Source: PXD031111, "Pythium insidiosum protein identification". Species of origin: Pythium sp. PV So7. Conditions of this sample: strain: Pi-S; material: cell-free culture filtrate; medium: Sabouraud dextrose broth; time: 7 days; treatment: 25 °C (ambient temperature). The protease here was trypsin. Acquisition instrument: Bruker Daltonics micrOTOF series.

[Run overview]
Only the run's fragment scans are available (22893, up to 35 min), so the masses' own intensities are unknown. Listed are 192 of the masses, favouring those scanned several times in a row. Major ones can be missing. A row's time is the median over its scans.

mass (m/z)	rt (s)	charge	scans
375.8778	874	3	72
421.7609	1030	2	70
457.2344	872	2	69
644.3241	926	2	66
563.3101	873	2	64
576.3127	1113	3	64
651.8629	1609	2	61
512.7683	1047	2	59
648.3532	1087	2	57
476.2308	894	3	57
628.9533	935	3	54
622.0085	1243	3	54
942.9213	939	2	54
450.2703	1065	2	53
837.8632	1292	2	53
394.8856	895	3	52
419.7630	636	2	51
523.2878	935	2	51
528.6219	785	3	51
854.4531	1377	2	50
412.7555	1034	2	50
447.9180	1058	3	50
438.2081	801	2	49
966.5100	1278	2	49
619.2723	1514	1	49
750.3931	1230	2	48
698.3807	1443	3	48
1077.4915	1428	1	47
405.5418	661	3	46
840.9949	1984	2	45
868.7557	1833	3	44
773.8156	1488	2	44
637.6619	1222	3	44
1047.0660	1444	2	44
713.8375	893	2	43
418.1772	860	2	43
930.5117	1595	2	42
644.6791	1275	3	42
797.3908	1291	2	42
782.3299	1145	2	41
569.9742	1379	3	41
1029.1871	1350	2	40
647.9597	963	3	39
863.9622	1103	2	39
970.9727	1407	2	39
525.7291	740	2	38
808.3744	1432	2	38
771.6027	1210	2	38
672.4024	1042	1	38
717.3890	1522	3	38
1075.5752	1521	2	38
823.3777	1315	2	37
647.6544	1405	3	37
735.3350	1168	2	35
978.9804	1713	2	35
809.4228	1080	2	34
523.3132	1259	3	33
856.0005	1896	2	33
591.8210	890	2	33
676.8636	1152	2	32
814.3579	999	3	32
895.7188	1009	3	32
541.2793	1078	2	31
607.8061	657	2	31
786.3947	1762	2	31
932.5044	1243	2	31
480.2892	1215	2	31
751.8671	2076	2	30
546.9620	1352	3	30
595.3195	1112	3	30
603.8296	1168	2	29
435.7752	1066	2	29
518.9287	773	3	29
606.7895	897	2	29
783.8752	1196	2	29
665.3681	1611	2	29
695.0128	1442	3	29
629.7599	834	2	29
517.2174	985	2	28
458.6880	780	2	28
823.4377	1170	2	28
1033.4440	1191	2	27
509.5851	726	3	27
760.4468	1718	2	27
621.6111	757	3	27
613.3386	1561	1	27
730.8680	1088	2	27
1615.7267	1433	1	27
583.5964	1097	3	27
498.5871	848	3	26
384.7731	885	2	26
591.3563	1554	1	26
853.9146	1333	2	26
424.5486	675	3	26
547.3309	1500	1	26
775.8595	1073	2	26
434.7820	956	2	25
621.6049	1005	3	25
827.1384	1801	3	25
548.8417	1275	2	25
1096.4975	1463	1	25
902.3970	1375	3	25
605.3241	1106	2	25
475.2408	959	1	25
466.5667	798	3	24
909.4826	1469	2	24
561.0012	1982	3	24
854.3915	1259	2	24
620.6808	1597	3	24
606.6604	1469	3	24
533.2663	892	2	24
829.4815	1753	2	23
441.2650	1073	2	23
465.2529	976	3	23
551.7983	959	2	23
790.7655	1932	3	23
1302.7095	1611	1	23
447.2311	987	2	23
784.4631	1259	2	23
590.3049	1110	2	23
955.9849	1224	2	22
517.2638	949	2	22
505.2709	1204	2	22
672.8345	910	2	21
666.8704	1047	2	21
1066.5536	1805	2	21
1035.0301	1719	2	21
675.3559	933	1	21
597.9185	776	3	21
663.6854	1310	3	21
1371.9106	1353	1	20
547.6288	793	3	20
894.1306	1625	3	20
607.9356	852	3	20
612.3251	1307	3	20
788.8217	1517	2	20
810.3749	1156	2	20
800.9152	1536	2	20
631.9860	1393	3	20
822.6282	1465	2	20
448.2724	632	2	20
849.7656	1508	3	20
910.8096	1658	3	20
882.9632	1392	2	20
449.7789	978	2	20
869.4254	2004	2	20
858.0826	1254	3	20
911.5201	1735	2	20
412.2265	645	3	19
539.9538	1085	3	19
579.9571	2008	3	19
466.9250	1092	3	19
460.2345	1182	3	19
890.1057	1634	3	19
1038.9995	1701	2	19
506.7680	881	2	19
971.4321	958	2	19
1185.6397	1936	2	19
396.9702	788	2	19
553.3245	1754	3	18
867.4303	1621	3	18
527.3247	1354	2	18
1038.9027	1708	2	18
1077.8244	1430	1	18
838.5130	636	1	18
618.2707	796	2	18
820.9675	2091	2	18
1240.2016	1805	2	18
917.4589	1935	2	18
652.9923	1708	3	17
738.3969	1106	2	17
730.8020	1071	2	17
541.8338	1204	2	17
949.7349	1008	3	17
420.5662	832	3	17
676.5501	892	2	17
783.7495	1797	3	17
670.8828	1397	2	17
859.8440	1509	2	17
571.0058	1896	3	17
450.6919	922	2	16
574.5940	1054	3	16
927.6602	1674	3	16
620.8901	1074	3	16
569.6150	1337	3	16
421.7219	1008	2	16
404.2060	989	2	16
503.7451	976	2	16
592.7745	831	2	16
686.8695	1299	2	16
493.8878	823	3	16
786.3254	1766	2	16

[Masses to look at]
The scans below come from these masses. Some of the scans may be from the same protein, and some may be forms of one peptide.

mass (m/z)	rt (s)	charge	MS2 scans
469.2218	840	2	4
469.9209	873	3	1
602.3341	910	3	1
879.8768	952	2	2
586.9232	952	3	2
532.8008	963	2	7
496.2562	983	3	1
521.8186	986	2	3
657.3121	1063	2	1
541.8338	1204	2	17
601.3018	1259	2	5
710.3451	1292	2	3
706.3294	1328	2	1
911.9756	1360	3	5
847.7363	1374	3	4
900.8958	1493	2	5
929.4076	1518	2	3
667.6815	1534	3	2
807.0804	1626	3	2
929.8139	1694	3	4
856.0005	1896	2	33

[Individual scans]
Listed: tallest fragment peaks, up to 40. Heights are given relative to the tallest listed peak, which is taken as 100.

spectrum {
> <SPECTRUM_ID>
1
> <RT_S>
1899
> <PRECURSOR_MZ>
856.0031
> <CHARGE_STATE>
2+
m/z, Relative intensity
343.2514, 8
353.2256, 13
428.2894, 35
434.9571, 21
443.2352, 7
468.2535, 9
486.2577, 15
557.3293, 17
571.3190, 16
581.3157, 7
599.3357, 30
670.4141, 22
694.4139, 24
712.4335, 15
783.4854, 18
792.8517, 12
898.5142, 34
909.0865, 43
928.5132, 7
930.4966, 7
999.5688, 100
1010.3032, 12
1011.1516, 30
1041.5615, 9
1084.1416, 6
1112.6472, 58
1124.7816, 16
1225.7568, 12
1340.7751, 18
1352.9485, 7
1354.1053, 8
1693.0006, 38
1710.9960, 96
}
Fragment ions: -
Shortlist: none found

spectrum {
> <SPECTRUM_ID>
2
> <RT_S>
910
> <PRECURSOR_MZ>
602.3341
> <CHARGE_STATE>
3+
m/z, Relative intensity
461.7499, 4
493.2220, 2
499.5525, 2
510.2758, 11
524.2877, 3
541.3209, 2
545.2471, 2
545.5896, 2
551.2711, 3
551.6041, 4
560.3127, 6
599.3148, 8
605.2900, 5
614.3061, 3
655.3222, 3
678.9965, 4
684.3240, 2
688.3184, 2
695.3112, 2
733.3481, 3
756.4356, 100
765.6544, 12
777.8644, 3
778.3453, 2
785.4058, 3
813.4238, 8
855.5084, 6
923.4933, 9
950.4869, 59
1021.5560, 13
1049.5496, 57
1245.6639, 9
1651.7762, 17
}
Fragment ions: 560.3127 y5, 756.4356 y7, 855.5084 y8, 813.4238 b9, 950.4869 b10, 1049.5496 b11, 1245.6639 b13, 1021.5560 a11
Shortlist:
1. GALRGTAGEHVPVGTVQR (prob. 60%)
Protein: glucan endo-1,3-beta-D-glucosidase (P43SY_012118, A0AAD5LTQ3, Pythium insidiosum), if the peptide is right

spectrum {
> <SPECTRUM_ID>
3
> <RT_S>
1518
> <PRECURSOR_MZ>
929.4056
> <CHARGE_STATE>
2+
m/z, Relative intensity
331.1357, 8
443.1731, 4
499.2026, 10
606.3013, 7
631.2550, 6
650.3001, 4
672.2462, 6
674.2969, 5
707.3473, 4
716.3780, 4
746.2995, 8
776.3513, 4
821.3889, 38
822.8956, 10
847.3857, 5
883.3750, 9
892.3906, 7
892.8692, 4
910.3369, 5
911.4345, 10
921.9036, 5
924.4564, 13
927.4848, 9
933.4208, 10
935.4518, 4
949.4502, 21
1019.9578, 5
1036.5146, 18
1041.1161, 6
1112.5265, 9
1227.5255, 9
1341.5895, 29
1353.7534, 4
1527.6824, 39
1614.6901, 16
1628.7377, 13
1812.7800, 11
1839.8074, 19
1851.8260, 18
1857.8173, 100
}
Fragment ions: 606.3013 y4, 707.3473 y5, 821.3889 y7, 949.4502 y8, 1112.5265 y9, 1227.5255 y10, 1341.5895 y11, 1527.6824 y12, 1614.6901 y13, 331.1357 b2, 631.2550 b4, 746.2995 b5, 499.2026 b3-H2O
Shortlist:
1. (cam)-WSWNDYQGGTC(cam)WLK (prob. 90%)
Protein: Apple domain-containing protein (P43SY_006178, A0AAD5M8I2, Pythium insidiosum)

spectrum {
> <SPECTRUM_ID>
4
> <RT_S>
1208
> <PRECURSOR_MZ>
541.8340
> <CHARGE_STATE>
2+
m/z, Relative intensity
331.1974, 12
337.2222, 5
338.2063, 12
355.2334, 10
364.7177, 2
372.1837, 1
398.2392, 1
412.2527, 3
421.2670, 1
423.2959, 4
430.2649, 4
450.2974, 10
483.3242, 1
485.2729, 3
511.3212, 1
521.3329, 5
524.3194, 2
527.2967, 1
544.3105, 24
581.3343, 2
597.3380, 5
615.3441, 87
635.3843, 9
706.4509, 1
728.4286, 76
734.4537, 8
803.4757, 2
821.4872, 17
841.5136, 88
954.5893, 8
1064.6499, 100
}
Fragment ions: 331.1974 y3, 430.2649 y4, 544.3105 y5, 615.3441 y6, 728.4286 y7, 364.7177 y7++, 841.5136 y8, 954.5893 y9, 355.2334 b3, 412.2527 y4-H2O, 597.3380 y6-H2O, 337.2222 b3-H2O, 338.2063 b3-NH3, 635.3843 b6-H2O, 734.4537 b7-H2O, 821.4872 b8-H2O, 398.2392 LANV internal
Shortlist:
1. QLLLANVSPK (prob. 99%)
Protein: CBM21 domain-containing protein (P43SY_009669, A0AAD5Q5A6, Pythium insidiosum)

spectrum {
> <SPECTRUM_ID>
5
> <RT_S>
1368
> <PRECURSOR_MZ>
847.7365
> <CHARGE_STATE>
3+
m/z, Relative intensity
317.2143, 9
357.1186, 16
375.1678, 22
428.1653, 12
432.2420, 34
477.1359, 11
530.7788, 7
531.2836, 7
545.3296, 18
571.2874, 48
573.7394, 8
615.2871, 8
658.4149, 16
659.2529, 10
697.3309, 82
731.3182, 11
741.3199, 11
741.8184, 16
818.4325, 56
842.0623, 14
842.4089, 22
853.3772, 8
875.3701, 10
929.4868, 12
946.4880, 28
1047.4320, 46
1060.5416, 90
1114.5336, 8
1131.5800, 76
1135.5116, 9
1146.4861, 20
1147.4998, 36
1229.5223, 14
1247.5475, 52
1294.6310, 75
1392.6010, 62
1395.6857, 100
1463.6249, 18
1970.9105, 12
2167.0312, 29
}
Fragment ions: -
Shortlist: not identified

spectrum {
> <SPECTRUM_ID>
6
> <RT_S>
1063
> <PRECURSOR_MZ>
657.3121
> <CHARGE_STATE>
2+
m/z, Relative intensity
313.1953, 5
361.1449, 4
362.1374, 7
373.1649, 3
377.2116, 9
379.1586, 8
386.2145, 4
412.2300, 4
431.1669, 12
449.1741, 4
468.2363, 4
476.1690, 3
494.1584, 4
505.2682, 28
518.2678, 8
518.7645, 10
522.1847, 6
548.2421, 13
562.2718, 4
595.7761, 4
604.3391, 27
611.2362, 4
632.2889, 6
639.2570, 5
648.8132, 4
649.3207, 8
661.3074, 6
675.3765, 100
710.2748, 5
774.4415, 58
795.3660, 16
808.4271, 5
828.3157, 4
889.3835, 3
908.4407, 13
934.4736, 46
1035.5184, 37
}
Fragment ions: 377.2116 y3, 505.2682 y4, 604.3391 y5, 675.3765 y6, 774.4415 y7, 934.4736 y8, 1035.5184 y9, 518.2678 y9++, 710.2748 b6, 362.1374 b3-H2O
Shortlist:
1. DYTC(cam)VAVQTTR (prob. 99%)
Protein: EGF-like domain-containing protein (P43SY_007673, A0AAD5M4S1, Pythium insidiosum)

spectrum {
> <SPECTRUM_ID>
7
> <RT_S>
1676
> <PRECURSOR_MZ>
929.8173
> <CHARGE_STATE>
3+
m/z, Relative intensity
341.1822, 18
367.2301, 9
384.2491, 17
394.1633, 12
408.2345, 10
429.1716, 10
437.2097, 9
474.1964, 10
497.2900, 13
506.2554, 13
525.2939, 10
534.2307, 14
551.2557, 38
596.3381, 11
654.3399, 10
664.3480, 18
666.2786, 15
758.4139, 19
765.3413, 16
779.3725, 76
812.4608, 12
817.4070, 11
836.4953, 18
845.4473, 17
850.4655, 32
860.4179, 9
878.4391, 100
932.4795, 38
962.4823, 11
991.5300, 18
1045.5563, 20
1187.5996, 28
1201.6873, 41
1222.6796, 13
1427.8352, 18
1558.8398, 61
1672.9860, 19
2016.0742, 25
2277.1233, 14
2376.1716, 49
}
Fragment ions: 932.4795 y7, 779.3725 b15++, 664.3480 y11-NH3++, 836.4953 b8-H2O
Shortlist:
1. AADLLEKIEDGLSSDLLAFEAKYFK isolated at M+1 (prob. 55%)
Protein: Protein disulfide-isomerase (P43SY_001307, A0AAD5QAS2, Pythium insidiosum), if the peptide is right

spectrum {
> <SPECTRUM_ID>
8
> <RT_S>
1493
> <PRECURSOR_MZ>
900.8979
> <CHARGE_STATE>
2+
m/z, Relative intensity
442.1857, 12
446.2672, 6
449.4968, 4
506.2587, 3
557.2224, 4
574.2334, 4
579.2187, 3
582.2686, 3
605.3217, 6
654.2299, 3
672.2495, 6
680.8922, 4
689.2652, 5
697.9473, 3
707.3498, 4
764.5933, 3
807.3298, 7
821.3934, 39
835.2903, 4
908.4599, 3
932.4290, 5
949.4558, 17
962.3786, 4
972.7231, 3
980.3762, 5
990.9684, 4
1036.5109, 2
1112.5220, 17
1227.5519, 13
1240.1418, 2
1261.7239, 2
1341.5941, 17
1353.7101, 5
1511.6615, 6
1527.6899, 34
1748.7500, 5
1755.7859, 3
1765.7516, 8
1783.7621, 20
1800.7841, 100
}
Compared with scan 3, this peptide measures about 57.02 Da lighter. Recurring here: that scan's y5, y7, y8, y9, y10, y11 and y12. Moved by the same mass: that scan's b4 to 574.2334.
Fragment ions: 707.3498 y5, 821.3934 y7, 949.4558 y8, 1112.5220 y9, 1227.5519 y10, 1341.5941 y11, 1527.6899 y12, 574.2334 b4, 689.2652 b5, 980.3762 b7, 932.4290 y8-NH3, 442.1857 b3-H2O, 557.2224 b4-NH3, 672.2495 b5-NH3, 835.2903 b6-NH3, 962.3786 b7-H2O, 1800.7841 precursor, 579.2187 WNDY internal
Shortlist:
1. WSWNDYQGGTC(cam)WLK (prob. 99%)
Protein: Apple domain-containing protein (P43SY_006178, A0AAD5M8I2, Pythium insidiosum)

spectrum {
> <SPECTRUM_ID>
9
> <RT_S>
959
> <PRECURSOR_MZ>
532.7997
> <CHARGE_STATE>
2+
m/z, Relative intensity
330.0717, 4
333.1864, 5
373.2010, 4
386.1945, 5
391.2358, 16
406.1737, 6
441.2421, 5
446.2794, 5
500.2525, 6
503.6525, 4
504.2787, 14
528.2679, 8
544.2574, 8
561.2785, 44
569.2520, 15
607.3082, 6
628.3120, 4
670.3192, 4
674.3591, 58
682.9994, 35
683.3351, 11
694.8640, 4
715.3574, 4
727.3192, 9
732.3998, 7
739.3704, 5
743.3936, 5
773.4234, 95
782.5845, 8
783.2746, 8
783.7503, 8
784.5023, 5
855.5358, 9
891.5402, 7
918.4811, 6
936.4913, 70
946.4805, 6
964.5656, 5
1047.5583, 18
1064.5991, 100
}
Fragment ions: 333.1864 y2, 561.2785 y5, 674.3591 y6, 773.4234 y7, 936.4913 y8, 391.2358 b3, 732.3998 b7, 918.4811 b8, 544.2574 y5-NH3
Shortlist:
1. KYVIGGNWK (prob. 99%)
Protein: Triosephosphate isomerase (P43SY_005289, A0AAD5Q5F9, Pythium insidiosum)

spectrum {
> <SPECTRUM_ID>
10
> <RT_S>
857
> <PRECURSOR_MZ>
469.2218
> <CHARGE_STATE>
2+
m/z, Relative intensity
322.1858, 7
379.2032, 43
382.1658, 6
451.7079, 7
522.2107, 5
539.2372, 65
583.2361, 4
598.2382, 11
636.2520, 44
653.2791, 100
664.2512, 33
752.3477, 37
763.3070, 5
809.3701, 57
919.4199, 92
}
Fragment ions: 322.1858 y2, 379.2032 y3, 539.2372 y4, 653.2791 y5, 752.3477 y6, 809.3701 y7, 522.2107 y4-NH3, 636.2520 y5-NH3, 382.1658 b4-NH3, 598.2382 b6-H2O
Shortlist:
1. QGVNC(cam)GFR (prob. 99%)
Protein: Apple domain-containing protein (P43SY_006178, A0AAD5M8I2, Pythium insidiosum)

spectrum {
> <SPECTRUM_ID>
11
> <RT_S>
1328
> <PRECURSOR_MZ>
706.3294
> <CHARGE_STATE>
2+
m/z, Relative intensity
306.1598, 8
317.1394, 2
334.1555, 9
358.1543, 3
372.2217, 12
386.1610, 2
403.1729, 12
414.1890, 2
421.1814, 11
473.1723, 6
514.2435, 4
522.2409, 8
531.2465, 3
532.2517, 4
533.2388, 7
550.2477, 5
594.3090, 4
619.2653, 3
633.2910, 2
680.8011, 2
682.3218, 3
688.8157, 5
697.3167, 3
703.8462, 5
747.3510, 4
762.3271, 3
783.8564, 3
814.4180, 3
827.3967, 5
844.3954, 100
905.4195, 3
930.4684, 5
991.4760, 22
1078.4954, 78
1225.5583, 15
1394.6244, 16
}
Fragment ions: 372.2217 y3, 532.2517 y4, 633.2910 y5, 747.3510 y6, 844.3954 y7, 991.4760 y8, 1078.4954 y9, 1225.5583 y10, 334.1555 b2, 421.1814 b3, 514.2435 y4-H2O, 414.1890 y7-NH3++, 531.2465 y9-NH3++, 403.1729 b3-H2O, 550.2477 b4-H2O, 762.3271 b6-NH3, 306.1598 a2, 697.3167 precursor-H2O++
Shortlist:
1. WFSFPNTC(cam)PQK (prob. 99%)
Protein: Uncharacterized protein (P43SY_010798, A0AAD5LQD8, Pythium insidiosum)

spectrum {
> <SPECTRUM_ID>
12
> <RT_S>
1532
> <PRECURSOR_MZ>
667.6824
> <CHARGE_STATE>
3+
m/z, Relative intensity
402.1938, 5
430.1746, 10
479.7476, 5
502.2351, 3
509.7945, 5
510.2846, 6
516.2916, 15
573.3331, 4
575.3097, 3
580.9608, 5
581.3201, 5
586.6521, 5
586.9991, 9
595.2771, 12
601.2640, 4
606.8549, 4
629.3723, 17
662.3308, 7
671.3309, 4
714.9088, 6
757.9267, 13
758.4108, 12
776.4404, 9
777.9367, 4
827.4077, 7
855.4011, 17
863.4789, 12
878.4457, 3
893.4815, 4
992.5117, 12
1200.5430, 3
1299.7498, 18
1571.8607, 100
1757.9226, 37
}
Fragment ions: 606.8549 y10++, 1299.7498 y11, 757.9267 y13++, 1571.8607 y14, 1757.9226 y15, 586.6521 y15+++, 430.1746 b4
Shortlist:
1. N(deam)GAWGSQSADQIIEVIRR (prob. 75%)
Protein: glucan endo-1,3-beta-D-glucosidase (P43SY_012118, A0AAD5LTQ3, Pythium insidiosum), if the peptide is right

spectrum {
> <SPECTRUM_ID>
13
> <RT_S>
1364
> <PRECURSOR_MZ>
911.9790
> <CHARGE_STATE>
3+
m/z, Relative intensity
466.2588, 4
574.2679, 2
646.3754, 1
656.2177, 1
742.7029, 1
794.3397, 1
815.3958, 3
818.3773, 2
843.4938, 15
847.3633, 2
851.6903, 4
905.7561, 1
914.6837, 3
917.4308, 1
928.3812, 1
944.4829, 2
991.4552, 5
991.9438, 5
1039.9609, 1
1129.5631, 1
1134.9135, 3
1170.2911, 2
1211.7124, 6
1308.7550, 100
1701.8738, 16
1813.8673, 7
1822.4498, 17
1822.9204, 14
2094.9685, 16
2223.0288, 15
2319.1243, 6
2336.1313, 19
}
Fragment ions: -
Shortlist: none found

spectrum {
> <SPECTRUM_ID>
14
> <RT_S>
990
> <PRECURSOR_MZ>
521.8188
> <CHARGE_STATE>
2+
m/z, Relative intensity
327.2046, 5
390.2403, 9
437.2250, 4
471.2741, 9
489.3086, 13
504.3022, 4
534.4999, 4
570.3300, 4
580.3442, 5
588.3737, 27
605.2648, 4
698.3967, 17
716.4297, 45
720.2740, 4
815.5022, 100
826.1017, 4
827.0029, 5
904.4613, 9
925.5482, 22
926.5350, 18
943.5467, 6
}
Fragment ions: 390.2403 y4, 489.3086 y5, 588.3737 y6, 716.4297 y7, 815.5022 y8, 943.5467 y9, 327.2046 b3, 925.5482 y9-H2O, 926.5350 y9-NH3
Shortlist:
1. VQVQVVSGVK (prob. 99%)
Protein: Cystatin domain-containing protein (P43SY_004396, A0AAD5LSP9, Pythium insidiosum)

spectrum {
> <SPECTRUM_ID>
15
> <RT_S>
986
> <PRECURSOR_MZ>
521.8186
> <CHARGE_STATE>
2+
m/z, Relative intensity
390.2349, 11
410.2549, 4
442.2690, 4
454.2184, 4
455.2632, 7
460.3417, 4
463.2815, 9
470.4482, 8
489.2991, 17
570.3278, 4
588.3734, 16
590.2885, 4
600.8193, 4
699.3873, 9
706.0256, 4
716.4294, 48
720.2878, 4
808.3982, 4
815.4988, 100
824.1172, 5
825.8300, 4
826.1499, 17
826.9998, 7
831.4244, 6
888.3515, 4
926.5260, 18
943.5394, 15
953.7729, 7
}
The same precursor as scan 14 and at about the same time. The peaks in common include scan 14's y4, y5, y6, y7 and y8.
Fragment ions: 390.2349 y4, 489.2991 y5, 588.3734 y6, 716.4294 y7, 815.4988 y8, 455.2632 b4, 926.5260 y9-NH3, 463.2815 y9-H2O++
Shortlist:
1. VQVQVVSGVK (prob. 99%)
Protein: Cystatin domain-containing protein (P43SY_004396, A0AAD5LSP9, Pythium insidiosum)

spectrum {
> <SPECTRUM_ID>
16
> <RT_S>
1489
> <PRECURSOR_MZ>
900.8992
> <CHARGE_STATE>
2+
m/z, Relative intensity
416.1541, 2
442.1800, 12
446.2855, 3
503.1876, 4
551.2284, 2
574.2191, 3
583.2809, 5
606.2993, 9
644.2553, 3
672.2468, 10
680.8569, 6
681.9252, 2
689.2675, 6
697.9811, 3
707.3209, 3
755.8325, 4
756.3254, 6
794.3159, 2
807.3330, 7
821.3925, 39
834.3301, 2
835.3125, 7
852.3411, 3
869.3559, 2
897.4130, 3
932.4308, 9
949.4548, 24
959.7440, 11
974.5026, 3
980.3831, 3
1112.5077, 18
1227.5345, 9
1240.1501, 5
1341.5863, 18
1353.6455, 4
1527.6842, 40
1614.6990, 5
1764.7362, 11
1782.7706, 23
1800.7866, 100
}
The same precursor as scan 8 and at about the same time. Recurring here: that scan's b5, b7, y7, y8, y9, y10, y11 and y12.
Fragment ions: 606.2993 y4, 821.3925 y7, 949.4548 y8, 1112.5077 y9, 1227.5345 y10, 1341.5863 y11, 1527.6842 y12, 1614.6990 y13, 689.2675 b5, 852.3411 b6, 980.3831 b7, 932.4308 y8-NH3, 755.8325 y12-NH3++, 442.1800 b3-H2O, 672.2468 b5-NH3, 834.3301 b6-H2O, 835.3125 b6-NH3, 1800.7866 precursor, 416.1541 WND internal, 503.1876 SWND internal
Shortlist:
1. WSWNDYQGGTC(cam)WLK (prob. 99%)
Protein: Apple domain-containing protein (P43SY_006178, A0AAD5M8I2, Pythium insidiosum)

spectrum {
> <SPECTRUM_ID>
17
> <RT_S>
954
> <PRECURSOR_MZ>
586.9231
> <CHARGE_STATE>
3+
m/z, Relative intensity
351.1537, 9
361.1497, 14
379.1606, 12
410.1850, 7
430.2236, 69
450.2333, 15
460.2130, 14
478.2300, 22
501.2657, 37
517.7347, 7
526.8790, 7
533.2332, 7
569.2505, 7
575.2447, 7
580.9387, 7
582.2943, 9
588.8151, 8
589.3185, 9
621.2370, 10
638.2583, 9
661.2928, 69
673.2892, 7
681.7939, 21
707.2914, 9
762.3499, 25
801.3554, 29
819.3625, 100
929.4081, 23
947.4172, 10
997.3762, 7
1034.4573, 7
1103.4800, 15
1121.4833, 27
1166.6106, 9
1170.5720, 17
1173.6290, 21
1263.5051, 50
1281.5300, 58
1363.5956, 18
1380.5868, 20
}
Fragment ions: 430.2236 y4, 501.2657 y5, 661.2928 y6, 762.3499 y7, 819.3625 y8, 410.1850 y8++, 947.4172 y9, 1034.4573 y10, 517.7347 y10++, 1121.4833 y11, 1281.5300 y12, 1380.5868 y13, 379.1606 b4, 478.2300 b5, 638.2583 b6, 801.3554 y8-H2O, 929.4081 y9-H2O, 1103.4800 y11-H2O, 1263.5051 y12-H2O, 681.7939 y13-H2O++, 361.1497 b4-H2O, 460.2130 b5-H2O, 707.2914 b7-H2O, 450.2333 a5
Shortlist:
1. GSSFVC(cam)SSQGTC(cam)APEGK (prob. 99%)
Protein: EGF-like domain-containing protein (P43SY_007673, A0AAD5M4S1, Pythium insidiosum)

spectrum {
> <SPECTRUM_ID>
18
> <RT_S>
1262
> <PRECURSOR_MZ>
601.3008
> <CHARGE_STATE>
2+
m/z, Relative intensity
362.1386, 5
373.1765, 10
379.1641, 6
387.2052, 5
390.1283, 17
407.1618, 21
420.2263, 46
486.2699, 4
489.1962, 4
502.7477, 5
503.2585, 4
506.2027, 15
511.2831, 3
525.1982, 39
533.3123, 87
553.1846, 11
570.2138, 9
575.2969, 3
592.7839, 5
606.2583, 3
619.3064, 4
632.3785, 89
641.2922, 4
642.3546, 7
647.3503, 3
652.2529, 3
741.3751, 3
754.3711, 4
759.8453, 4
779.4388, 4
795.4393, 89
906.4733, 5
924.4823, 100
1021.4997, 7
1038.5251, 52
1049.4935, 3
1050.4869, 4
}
Fragment ions: 420.2263 y3, 533.3123 y4, 632.3785 y5, 795.4393 y6, 924.4823 y7, 1038.5251 y8, 570.2138 b4, 906.4733 y7-H2O, 1021.4997 y8-NH3, 390.1283 b3-NH3, 652.2529 b5-NH3, 379.1641 a3, 592.7839 precursor-NH3++, 387.2052 LC(cam)L internal, 486.2699 VLC(cam)L internal
Shortlist:
1. YNEYVLC(cam)LK (prob. 99%)
Protein: Cytochrome c oxidase subunit VIb (Poli38472_005004, A0A8K1CB89, Pythium oligandrum)

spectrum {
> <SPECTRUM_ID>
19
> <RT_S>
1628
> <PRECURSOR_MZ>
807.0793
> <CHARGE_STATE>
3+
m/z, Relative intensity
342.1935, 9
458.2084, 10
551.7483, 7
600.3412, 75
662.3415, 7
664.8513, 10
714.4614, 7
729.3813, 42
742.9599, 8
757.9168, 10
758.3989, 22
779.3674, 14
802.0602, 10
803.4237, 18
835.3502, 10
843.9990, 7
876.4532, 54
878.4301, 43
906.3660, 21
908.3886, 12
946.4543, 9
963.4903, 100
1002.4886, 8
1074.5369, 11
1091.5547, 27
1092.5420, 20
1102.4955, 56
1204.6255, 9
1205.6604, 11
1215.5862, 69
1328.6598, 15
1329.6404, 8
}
Fragment ions: 600.3412 y5, 729.3813 y6, 876.4532 y7, 963.4903 y8, 1091.5547 y9, 1204.6255 y10, 835.3502 b7, 906.3660 b8, 1102.4955 b10, 1215.5862 b11, 1328.6598 b12, 946.4543 y8-NH3, 1074.5369 y9-NH3
Shortlist:
1. YGWNDAQAPVIIQSFEPTNLR (prob. 90%)
Protein: glycerophosphodiester phosphodiesterase (P43SY_005194, A0AAD5LMX6, Pythium insidiosum)

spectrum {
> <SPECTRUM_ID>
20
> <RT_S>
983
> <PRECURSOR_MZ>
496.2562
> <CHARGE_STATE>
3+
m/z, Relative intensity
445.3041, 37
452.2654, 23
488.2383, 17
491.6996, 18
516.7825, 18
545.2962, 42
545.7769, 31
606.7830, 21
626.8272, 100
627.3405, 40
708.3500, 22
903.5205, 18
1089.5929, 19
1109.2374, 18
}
Fragment ions: 903.5205 y8, 452.2654 y8++, 516.7825 y9++, 1089.5929 y10, 545.2962 y10++, 626.8272 y11++, 708.3500 y12++
Shortlist:
1. AYYGETDEIVAKK (prob. 90%)
Protein: Triosephosphate isomerase (P43SY_005289, A0AAD5Q5F9, Pythium insidiosum)

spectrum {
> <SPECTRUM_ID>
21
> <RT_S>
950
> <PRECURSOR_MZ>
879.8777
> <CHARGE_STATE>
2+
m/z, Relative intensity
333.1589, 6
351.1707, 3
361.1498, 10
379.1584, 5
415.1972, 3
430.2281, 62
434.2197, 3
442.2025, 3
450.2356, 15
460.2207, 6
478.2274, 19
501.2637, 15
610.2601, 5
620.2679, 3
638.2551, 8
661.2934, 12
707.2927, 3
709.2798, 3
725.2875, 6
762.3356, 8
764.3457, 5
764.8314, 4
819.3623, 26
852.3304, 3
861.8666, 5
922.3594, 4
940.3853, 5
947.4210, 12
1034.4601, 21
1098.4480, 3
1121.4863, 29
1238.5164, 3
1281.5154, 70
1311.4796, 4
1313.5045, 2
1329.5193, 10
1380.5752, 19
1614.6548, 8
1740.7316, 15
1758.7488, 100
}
Same neutral mass as scan 17, in a different charge state and at about the same time. Shared peaks include scan 17's y6, y7, y8, y9, y10, y11, y12 and y13.
Fragment ions: 430.2281 y4, 501.2637 y5, 661.2934 y6, 762.3356 y7, 819.3623 y8, 947.4210 y9, 1034.4601 y10, 1121.4863 y11, 1281.5154 y12, 1380.5752 y13, 379.1584 b4, 478.2274 b5, 638.2551 b6, 725.2875 b7, 940.3853 b9, 1098.4480 b11, 1329.5193 b13, 361.1498 b4-H2O, 460.2207 b5-H2O, 922.3594 b9-H2O, 450.2356 a5, 610.2601 a6
Shortlist:
1. GSSFVC(cam)SSQGTC(cam)APEGK (prob. 99%)
Protein: EGF-like domain-containing protein (P43SY_007673, A0AAD5M4S1, Pythium insidiosum)

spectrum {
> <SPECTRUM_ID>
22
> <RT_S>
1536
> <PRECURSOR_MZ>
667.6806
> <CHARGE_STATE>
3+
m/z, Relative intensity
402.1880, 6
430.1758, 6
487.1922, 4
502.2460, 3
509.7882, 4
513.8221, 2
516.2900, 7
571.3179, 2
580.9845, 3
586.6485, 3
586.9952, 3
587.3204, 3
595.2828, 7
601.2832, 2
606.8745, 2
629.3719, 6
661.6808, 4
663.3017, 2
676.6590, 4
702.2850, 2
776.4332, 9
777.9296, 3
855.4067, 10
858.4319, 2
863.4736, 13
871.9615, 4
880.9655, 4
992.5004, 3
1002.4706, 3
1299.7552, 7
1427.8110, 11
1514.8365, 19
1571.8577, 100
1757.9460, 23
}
Fragment ions: 513.8221 y8++, 1299.7552 y11, 1427.8110 y12, 1514.8365 y13, 1571.8577 y14, 1757.9460 y15, 586.6485 y15+++, 430.1758 b4, 487.1922 b5, 702.2850 b7, 777.9296 y14-NH3++, 661.6808 precursor-H2O+++
Shortlist:
1. N(deam)GAWGSQSADQIIEVIRR (prob. 75%)
Protein: glucan endo-1,3-beta-D-glucosidase (P43SY_012118, A0AAD5LTQ3, Pythium insidiosum), if the peptide is right

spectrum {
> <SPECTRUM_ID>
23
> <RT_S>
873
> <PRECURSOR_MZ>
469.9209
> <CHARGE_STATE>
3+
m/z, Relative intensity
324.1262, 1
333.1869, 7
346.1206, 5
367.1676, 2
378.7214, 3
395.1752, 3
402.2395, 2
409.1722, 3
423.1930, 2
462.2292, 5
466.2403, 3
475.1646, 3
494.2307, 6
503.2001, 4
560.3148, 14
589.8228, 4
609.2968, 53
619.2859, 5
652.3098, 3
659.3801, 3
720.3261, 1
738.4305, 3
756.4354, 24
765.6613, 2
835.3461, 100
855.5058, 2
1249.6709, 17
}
Fragment ions: 402.2395 y3, 560.3148 y5, 659.3801 y6, 756.4354 y7, 378.7214 y7++, 855.5058 y8, 589.8228 y11++, 1249.6709 y12, 652.3098 b7, 738.4305 y7-H2O
Shortlist:
1. GTAGEHVPVGTVQR (prob. 99%)
Protein: glucan endo-1,3-beta-D-glucosidase (P43SY_012118, A0AAD5LTQ3, Pythium insidiosum)

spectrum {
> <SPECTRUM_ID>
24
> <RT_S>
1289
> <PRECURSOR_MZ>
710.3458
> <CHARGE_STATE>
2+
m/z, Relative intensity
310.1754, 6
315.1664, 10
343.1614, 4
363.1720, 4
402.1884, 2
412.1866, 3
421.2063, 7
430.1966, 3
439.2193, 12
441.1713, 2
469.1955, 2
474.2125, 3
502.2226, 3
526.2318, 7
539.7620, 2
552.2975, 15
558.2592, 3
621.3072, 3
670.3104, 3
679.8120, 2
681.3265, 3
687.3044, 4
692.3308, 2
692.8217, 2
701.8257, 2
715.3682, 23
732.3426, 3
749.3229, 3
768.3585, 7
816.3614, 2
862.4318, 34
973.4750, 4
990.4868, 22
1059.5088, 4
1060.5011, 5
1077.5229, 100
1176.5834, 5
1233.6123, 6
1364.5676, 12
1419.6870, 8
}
Fragment ions: 310.1754 y2, 439.2193 y3, 552.2975 y4, 715.3682 y5, 862.4318 y6, 990.4868 y7, 1077.5229 y8, 1176.5834 y9, 1233.6123 y10, 343.1614 b4, 430.1966 b5, 558.2592 b6, 421.2063 y3-H2O, 973.4750 y7-NH3, 1059.5088 y8-H2O, 1060.5011 y8-NH3, 412.1866 b5-H2O, 687.3044 b7-H2O, 315.1664 a4, 701.8257 precursor-NH3++, 526.2318 SQFY internal
Shortlist:
1. ADGVSQFYIEYK (prob. 99%)
Protein: CBM21 domain-containing protein (P43SY_009669, A0AAD5Q5A6, Pythium insidiosum)

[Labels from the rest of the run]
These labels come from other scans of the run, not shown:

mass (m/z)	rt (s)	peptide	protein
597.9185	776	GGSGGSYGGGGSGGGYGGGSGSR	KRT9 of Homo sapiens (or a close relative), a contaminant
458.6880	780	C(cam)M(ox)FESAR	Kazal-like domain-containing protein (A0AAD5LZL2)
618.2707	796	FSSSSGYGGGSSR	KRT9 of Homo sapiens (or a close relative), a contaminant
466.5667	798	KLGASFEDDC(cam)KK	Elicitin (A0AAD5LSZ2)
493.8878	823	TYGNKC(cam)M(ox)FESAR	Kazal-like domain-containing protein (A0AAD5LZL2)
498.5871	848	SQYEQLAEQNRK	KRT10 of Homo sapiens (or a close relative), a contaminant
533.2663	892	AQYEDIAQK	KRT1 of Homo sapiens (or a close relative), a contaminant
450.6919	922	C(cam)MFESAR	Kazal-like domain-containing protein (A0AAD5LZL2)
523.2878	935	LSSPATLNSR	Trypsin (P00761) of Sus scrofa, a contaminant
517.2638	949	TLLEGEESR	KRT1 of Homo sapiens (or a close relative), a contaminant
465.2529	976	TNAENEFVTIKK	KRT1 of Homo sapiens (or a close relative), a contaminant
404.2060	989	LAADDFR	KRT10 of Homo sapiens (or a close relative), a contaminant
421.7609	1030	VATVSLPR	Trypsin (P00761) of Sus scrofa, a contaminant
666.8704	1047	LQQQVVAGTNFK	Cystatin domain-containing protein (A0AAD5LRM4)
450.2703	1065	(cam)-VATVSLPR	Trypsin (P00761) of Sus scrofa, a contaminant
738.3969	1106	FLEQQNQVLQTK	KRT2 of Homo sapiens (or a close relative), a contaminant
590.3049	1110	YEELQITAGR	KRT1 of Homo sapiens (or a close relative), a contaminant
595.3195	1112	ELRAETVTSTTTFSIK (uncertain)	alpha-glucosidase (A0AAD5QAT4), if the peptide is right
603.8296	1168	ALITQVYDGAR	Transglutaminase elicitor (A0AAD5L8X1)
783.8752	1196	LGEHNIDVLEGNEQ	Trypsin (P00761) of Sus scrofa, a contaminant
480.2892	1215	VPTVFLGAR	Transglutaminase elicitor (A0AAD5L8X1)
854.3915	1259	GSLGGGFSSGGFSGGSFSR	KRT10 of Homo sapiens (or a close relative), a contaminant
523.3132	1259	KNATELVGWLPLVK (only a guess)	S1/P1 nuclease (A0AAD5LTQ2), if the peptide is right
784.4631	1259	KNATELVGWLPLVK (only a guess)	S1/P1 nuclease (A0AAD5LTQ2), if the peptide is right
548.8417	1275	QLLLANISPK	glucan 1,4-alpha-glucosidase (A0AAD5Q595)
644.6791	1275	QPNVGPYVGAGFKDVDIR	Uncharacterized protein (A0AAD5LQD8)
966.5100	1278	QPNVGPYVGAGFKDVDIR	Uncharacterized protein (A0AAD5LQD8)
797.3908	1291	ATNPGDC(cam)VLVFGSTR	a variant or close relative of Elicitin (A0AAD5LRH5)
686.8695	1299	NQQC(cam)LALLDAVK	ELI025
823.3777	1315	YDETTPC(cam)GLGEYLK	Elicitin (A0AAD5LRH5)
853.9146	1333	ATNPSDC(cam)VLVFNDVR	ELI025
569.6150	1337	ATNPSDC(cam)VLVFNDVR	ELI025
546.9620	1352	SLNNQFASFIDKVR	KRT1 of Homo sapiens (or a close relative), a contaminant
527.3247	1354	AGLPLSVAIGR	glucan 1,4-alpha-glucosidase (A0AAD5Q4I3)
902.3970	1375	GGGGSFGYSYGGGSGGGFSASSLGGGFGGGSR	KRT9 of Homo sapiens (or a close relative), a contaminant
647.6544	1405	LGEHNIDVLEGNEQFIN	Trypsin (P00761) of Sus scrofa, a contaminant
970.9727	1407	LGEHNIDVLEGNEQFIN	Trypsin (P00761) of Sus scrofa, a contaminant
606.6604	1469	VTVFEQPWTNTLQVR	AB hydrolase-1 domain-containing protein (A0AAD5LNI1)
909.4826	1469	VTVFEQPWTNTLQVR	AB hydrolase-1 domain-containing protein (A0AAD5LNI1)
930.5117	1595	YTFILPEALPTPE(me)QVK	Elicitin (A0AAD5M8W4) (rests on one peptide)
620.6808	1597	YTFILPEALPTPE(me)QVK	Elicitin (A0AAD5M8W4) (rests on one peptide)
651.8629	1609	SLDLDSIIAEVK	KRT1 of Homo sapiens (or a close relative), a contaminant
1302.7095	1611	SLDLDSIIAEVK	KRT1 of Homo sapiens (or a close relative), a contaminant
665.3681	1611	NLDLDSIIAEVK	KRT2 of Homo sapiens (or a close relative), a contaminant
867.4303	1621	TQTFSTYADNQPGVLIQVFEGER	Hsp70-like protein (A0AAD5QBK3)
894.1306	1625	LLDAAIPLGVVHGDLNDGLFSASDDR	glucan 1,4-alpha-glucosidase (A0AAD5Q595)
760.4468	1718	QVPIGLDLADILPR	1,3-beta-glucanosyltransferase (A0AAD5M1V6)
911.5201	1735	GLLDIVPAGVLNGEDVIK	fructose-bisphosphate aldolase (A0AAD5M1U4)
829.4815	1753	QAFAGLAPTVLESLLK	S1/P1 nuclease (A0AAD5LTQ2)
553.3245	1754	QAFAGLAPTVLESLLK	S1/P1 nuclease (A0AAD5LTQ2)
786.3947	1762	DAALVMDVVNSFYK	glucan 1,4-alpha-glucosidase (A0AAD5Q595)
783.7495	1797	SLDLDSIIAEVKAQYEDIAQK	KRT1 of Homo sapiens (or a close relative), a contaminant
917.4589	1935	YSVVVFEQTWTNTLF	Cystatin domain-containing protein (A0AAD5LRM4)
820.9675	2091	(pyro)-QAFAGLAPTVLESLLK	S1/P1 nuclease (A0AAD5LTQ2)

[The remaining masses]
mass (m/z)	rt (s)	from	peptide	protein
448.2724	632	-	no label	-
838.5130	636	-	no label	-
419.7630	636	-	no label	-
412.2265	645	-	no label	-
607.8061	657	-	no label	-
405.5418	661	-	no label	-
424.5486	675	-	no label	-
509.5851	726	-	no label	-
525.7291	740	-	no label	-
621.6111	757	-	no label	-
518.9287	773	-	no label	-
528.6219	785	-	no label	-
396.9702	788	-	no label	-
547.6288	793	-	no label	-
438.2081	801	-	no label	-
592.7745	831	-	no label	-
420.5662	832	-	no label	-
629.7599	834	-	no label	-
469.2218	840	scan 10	QGVNC(cam)GFR	Apple domain-containing protein (A0AAD5M8I2)
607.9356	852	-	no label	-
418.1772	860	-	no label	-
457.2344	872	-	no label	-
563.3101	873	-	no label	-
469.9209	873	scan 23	GTAGEHVPVGTVQR	glucan endo-1,3-beta-D-glucosidase (A0AAD5LTQ3)
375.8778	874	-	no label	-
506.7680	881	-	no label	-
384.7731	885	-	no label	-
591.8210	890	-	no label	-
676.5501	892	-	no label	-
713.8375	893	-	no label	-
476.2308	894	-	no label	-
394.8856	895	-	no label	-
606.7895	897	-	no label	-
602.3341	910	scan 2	GALRGTAGEHVPVGTVQR (uncertain)	glucan endo-1,3-beta-D-glucosidase (A0AAD5LTQ3), if the peptide is right
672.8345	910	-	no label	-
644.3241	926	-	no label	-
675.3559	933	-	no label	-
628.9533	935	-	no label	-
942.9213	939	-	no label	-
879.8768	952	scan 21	GSSFVC(cam)SSQGTC(cam)APEGK	EGF-like domain-containing protein (A0AAD5M4S1)
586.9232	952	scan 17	GSSFVC(cam)SSQGTC(cam)APEGK	EGF-like domain-containing protein (A0AAD5M4S1)
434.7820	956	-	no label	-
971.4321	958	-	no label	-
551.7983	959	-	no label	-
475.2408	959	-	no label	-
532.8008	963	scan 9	KYVIGGNWK	Triosephosphate isomerase (A0AAD5Q5F9)
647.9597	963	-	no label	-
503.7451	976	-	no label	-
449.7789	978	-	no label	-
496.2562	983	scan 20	AYYGETDEIVAKK	Triosephosphate isomerase (A0AAD5Q5F9)
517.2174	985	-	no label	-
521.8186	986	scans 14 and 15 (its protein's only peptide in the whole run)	VQVQVVSGVK	Cystatin domain-containing protein (A0AAD5LSP9) (rests on one peptide)
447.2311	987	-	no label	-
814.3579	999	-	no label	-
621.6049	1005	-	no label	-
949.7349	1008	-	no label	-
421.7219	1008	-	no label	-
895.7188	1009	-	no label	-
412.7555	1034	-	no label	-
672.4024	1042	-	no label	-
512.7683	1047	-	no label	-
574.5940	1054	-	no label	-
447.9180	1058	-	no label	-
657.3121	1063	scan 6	DYTC(cam)VAVQTTR	EGF-like domain-containing protein (A0AAD5M4S1)
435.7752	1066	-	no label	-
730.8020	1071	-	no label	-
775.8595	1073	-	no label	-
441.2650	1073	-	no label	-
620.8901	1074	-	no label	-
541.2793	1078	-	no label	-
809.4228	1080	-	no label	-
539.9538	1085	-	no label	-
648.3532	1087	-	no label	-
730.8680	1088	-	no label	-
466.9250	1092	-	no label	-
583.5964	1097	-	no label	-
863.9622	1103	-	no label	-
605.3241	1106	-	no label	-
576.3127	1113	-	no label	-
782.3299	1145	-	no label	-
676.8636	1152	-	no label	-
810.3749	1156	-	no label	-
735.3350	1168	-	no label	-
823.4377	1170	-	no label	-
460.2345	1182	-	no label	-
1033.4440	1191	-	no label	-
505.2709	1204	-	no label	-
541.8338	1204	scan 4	QLLLANVSPK	CBM21 domain-containing protein (A0AAD5Q5A6)
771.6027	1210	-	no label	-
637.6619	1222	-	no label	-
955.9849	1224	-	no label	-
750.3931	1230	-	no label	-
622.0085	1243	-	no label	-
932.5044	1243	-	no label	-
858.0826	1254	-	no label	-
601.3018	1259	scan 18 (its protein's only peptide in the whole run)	YNEYVLC(cam)LK	Cytochrome c oxidase subunit VIb (A0A8K1CB89) (rests on one peptide)
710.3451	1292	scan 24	ADGVSQFYIEYK	CBM21 domain-containing protein (A0AAD5Q5A6)
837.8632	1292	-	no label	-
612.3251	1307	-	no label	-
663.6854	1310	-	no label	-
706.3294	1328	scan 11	WFSFPNTC(cam)PQK	Uncharacterized protein (A0AAD5LQD8)
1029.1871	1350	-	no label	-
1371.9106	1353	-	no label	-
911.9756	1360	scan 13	no label	-
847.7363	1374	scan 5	no label	-
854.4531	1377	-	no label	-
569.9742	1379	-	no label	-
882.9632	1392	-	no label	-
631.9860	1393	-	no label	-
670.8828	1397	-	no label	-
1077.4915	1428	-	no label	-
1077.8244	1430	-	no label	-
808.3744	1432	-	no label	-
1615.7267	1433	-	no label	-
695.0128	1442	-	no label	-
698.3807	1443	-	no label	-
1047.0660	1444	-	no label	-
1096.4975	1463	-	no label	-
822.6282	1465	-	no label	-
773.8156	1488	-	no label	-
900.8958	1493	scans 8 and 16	WSWNDYQGGTC(cam)WLK	Apple domain-containing protein (A0AAD5M8I2)
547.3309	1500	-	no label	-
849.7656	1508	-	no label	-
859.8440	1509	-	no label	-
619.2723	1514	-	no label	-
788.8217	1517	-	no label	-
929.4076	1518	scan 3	(cam)-WSWNDYQGGTC(cam)WLK	Apple domain-containing protein (A0AAD5M8I2)
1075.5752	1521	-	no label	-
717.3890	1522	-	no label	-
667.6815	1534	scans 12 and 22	N(deam)GAWGSQSADQIIEVIRR (uncertain)	glucan endo-1,3-beta-D-glucosidase (A0AAD5LTQ3), if the peptide is right
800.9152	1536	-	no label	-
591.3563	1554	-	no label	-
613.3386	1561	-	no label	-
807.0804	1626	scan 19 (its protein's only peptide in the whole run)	YGWNDAQAPVIIQSFEPTNLR	glycerophosphodiester phosphodiesterase (A0AAD5LMX6) (rests on one peptide)
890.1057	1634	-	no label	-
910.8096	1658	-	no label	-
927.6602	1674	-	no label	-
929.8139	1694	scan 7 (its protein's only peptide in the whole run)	AADLLEKIEDGLSSDLLAFEAKYFK isolated at M+1 (uncertain)	Protein disulfide-isomerase (A0AAD5QAS2), if the peptide is right (rests on one peptide)
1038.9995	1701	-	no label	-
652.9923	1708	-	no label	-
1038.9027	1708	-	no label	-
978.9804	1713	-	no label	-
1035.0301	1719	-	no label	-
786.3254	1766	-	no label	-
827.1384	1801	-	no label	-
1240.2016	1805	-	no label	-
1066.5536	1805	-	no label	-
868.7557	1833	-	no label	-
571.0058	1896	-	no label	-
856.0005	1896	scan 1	no label	-
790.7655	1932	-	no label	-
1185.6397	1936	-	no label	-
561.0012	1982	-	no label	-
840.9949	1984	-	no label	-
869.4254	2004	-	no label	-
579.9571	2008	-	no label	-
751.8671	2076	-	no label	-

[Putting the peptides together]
- Scans 3, 8, 10 and 16: 2 peptides of Apple domain-containing protein (P43SY_006178, A0AAD5M8I2, Pythium insidiosum). These scans cover residues 76-89 and 100-107 of its 112 residues.
- Scans 4 and 24: 2 peptides of CBM21 domain-containing protein (P43SY_009669, A0AAD5Q5A6, Pythium insidiosum). These scans cover residues 91-102 and 148-157 of its 541 residues.
- Scans 6, 17 and 21: 2 peptides of EGF-like domain-containing protein (P43SY_007673, A0AAD5M4S1, Pythium insidiosum). These scans cover residues 45-55 and 192-208 of its 353 residues.
- Scans 9 and 20: 2 peptides of Triosephosphate isomerase (P43SY_005289, A0AAD5Q5F9, Pythium insidiosum). These scans cover residues 6-14 and 102-114 of its 252 residues.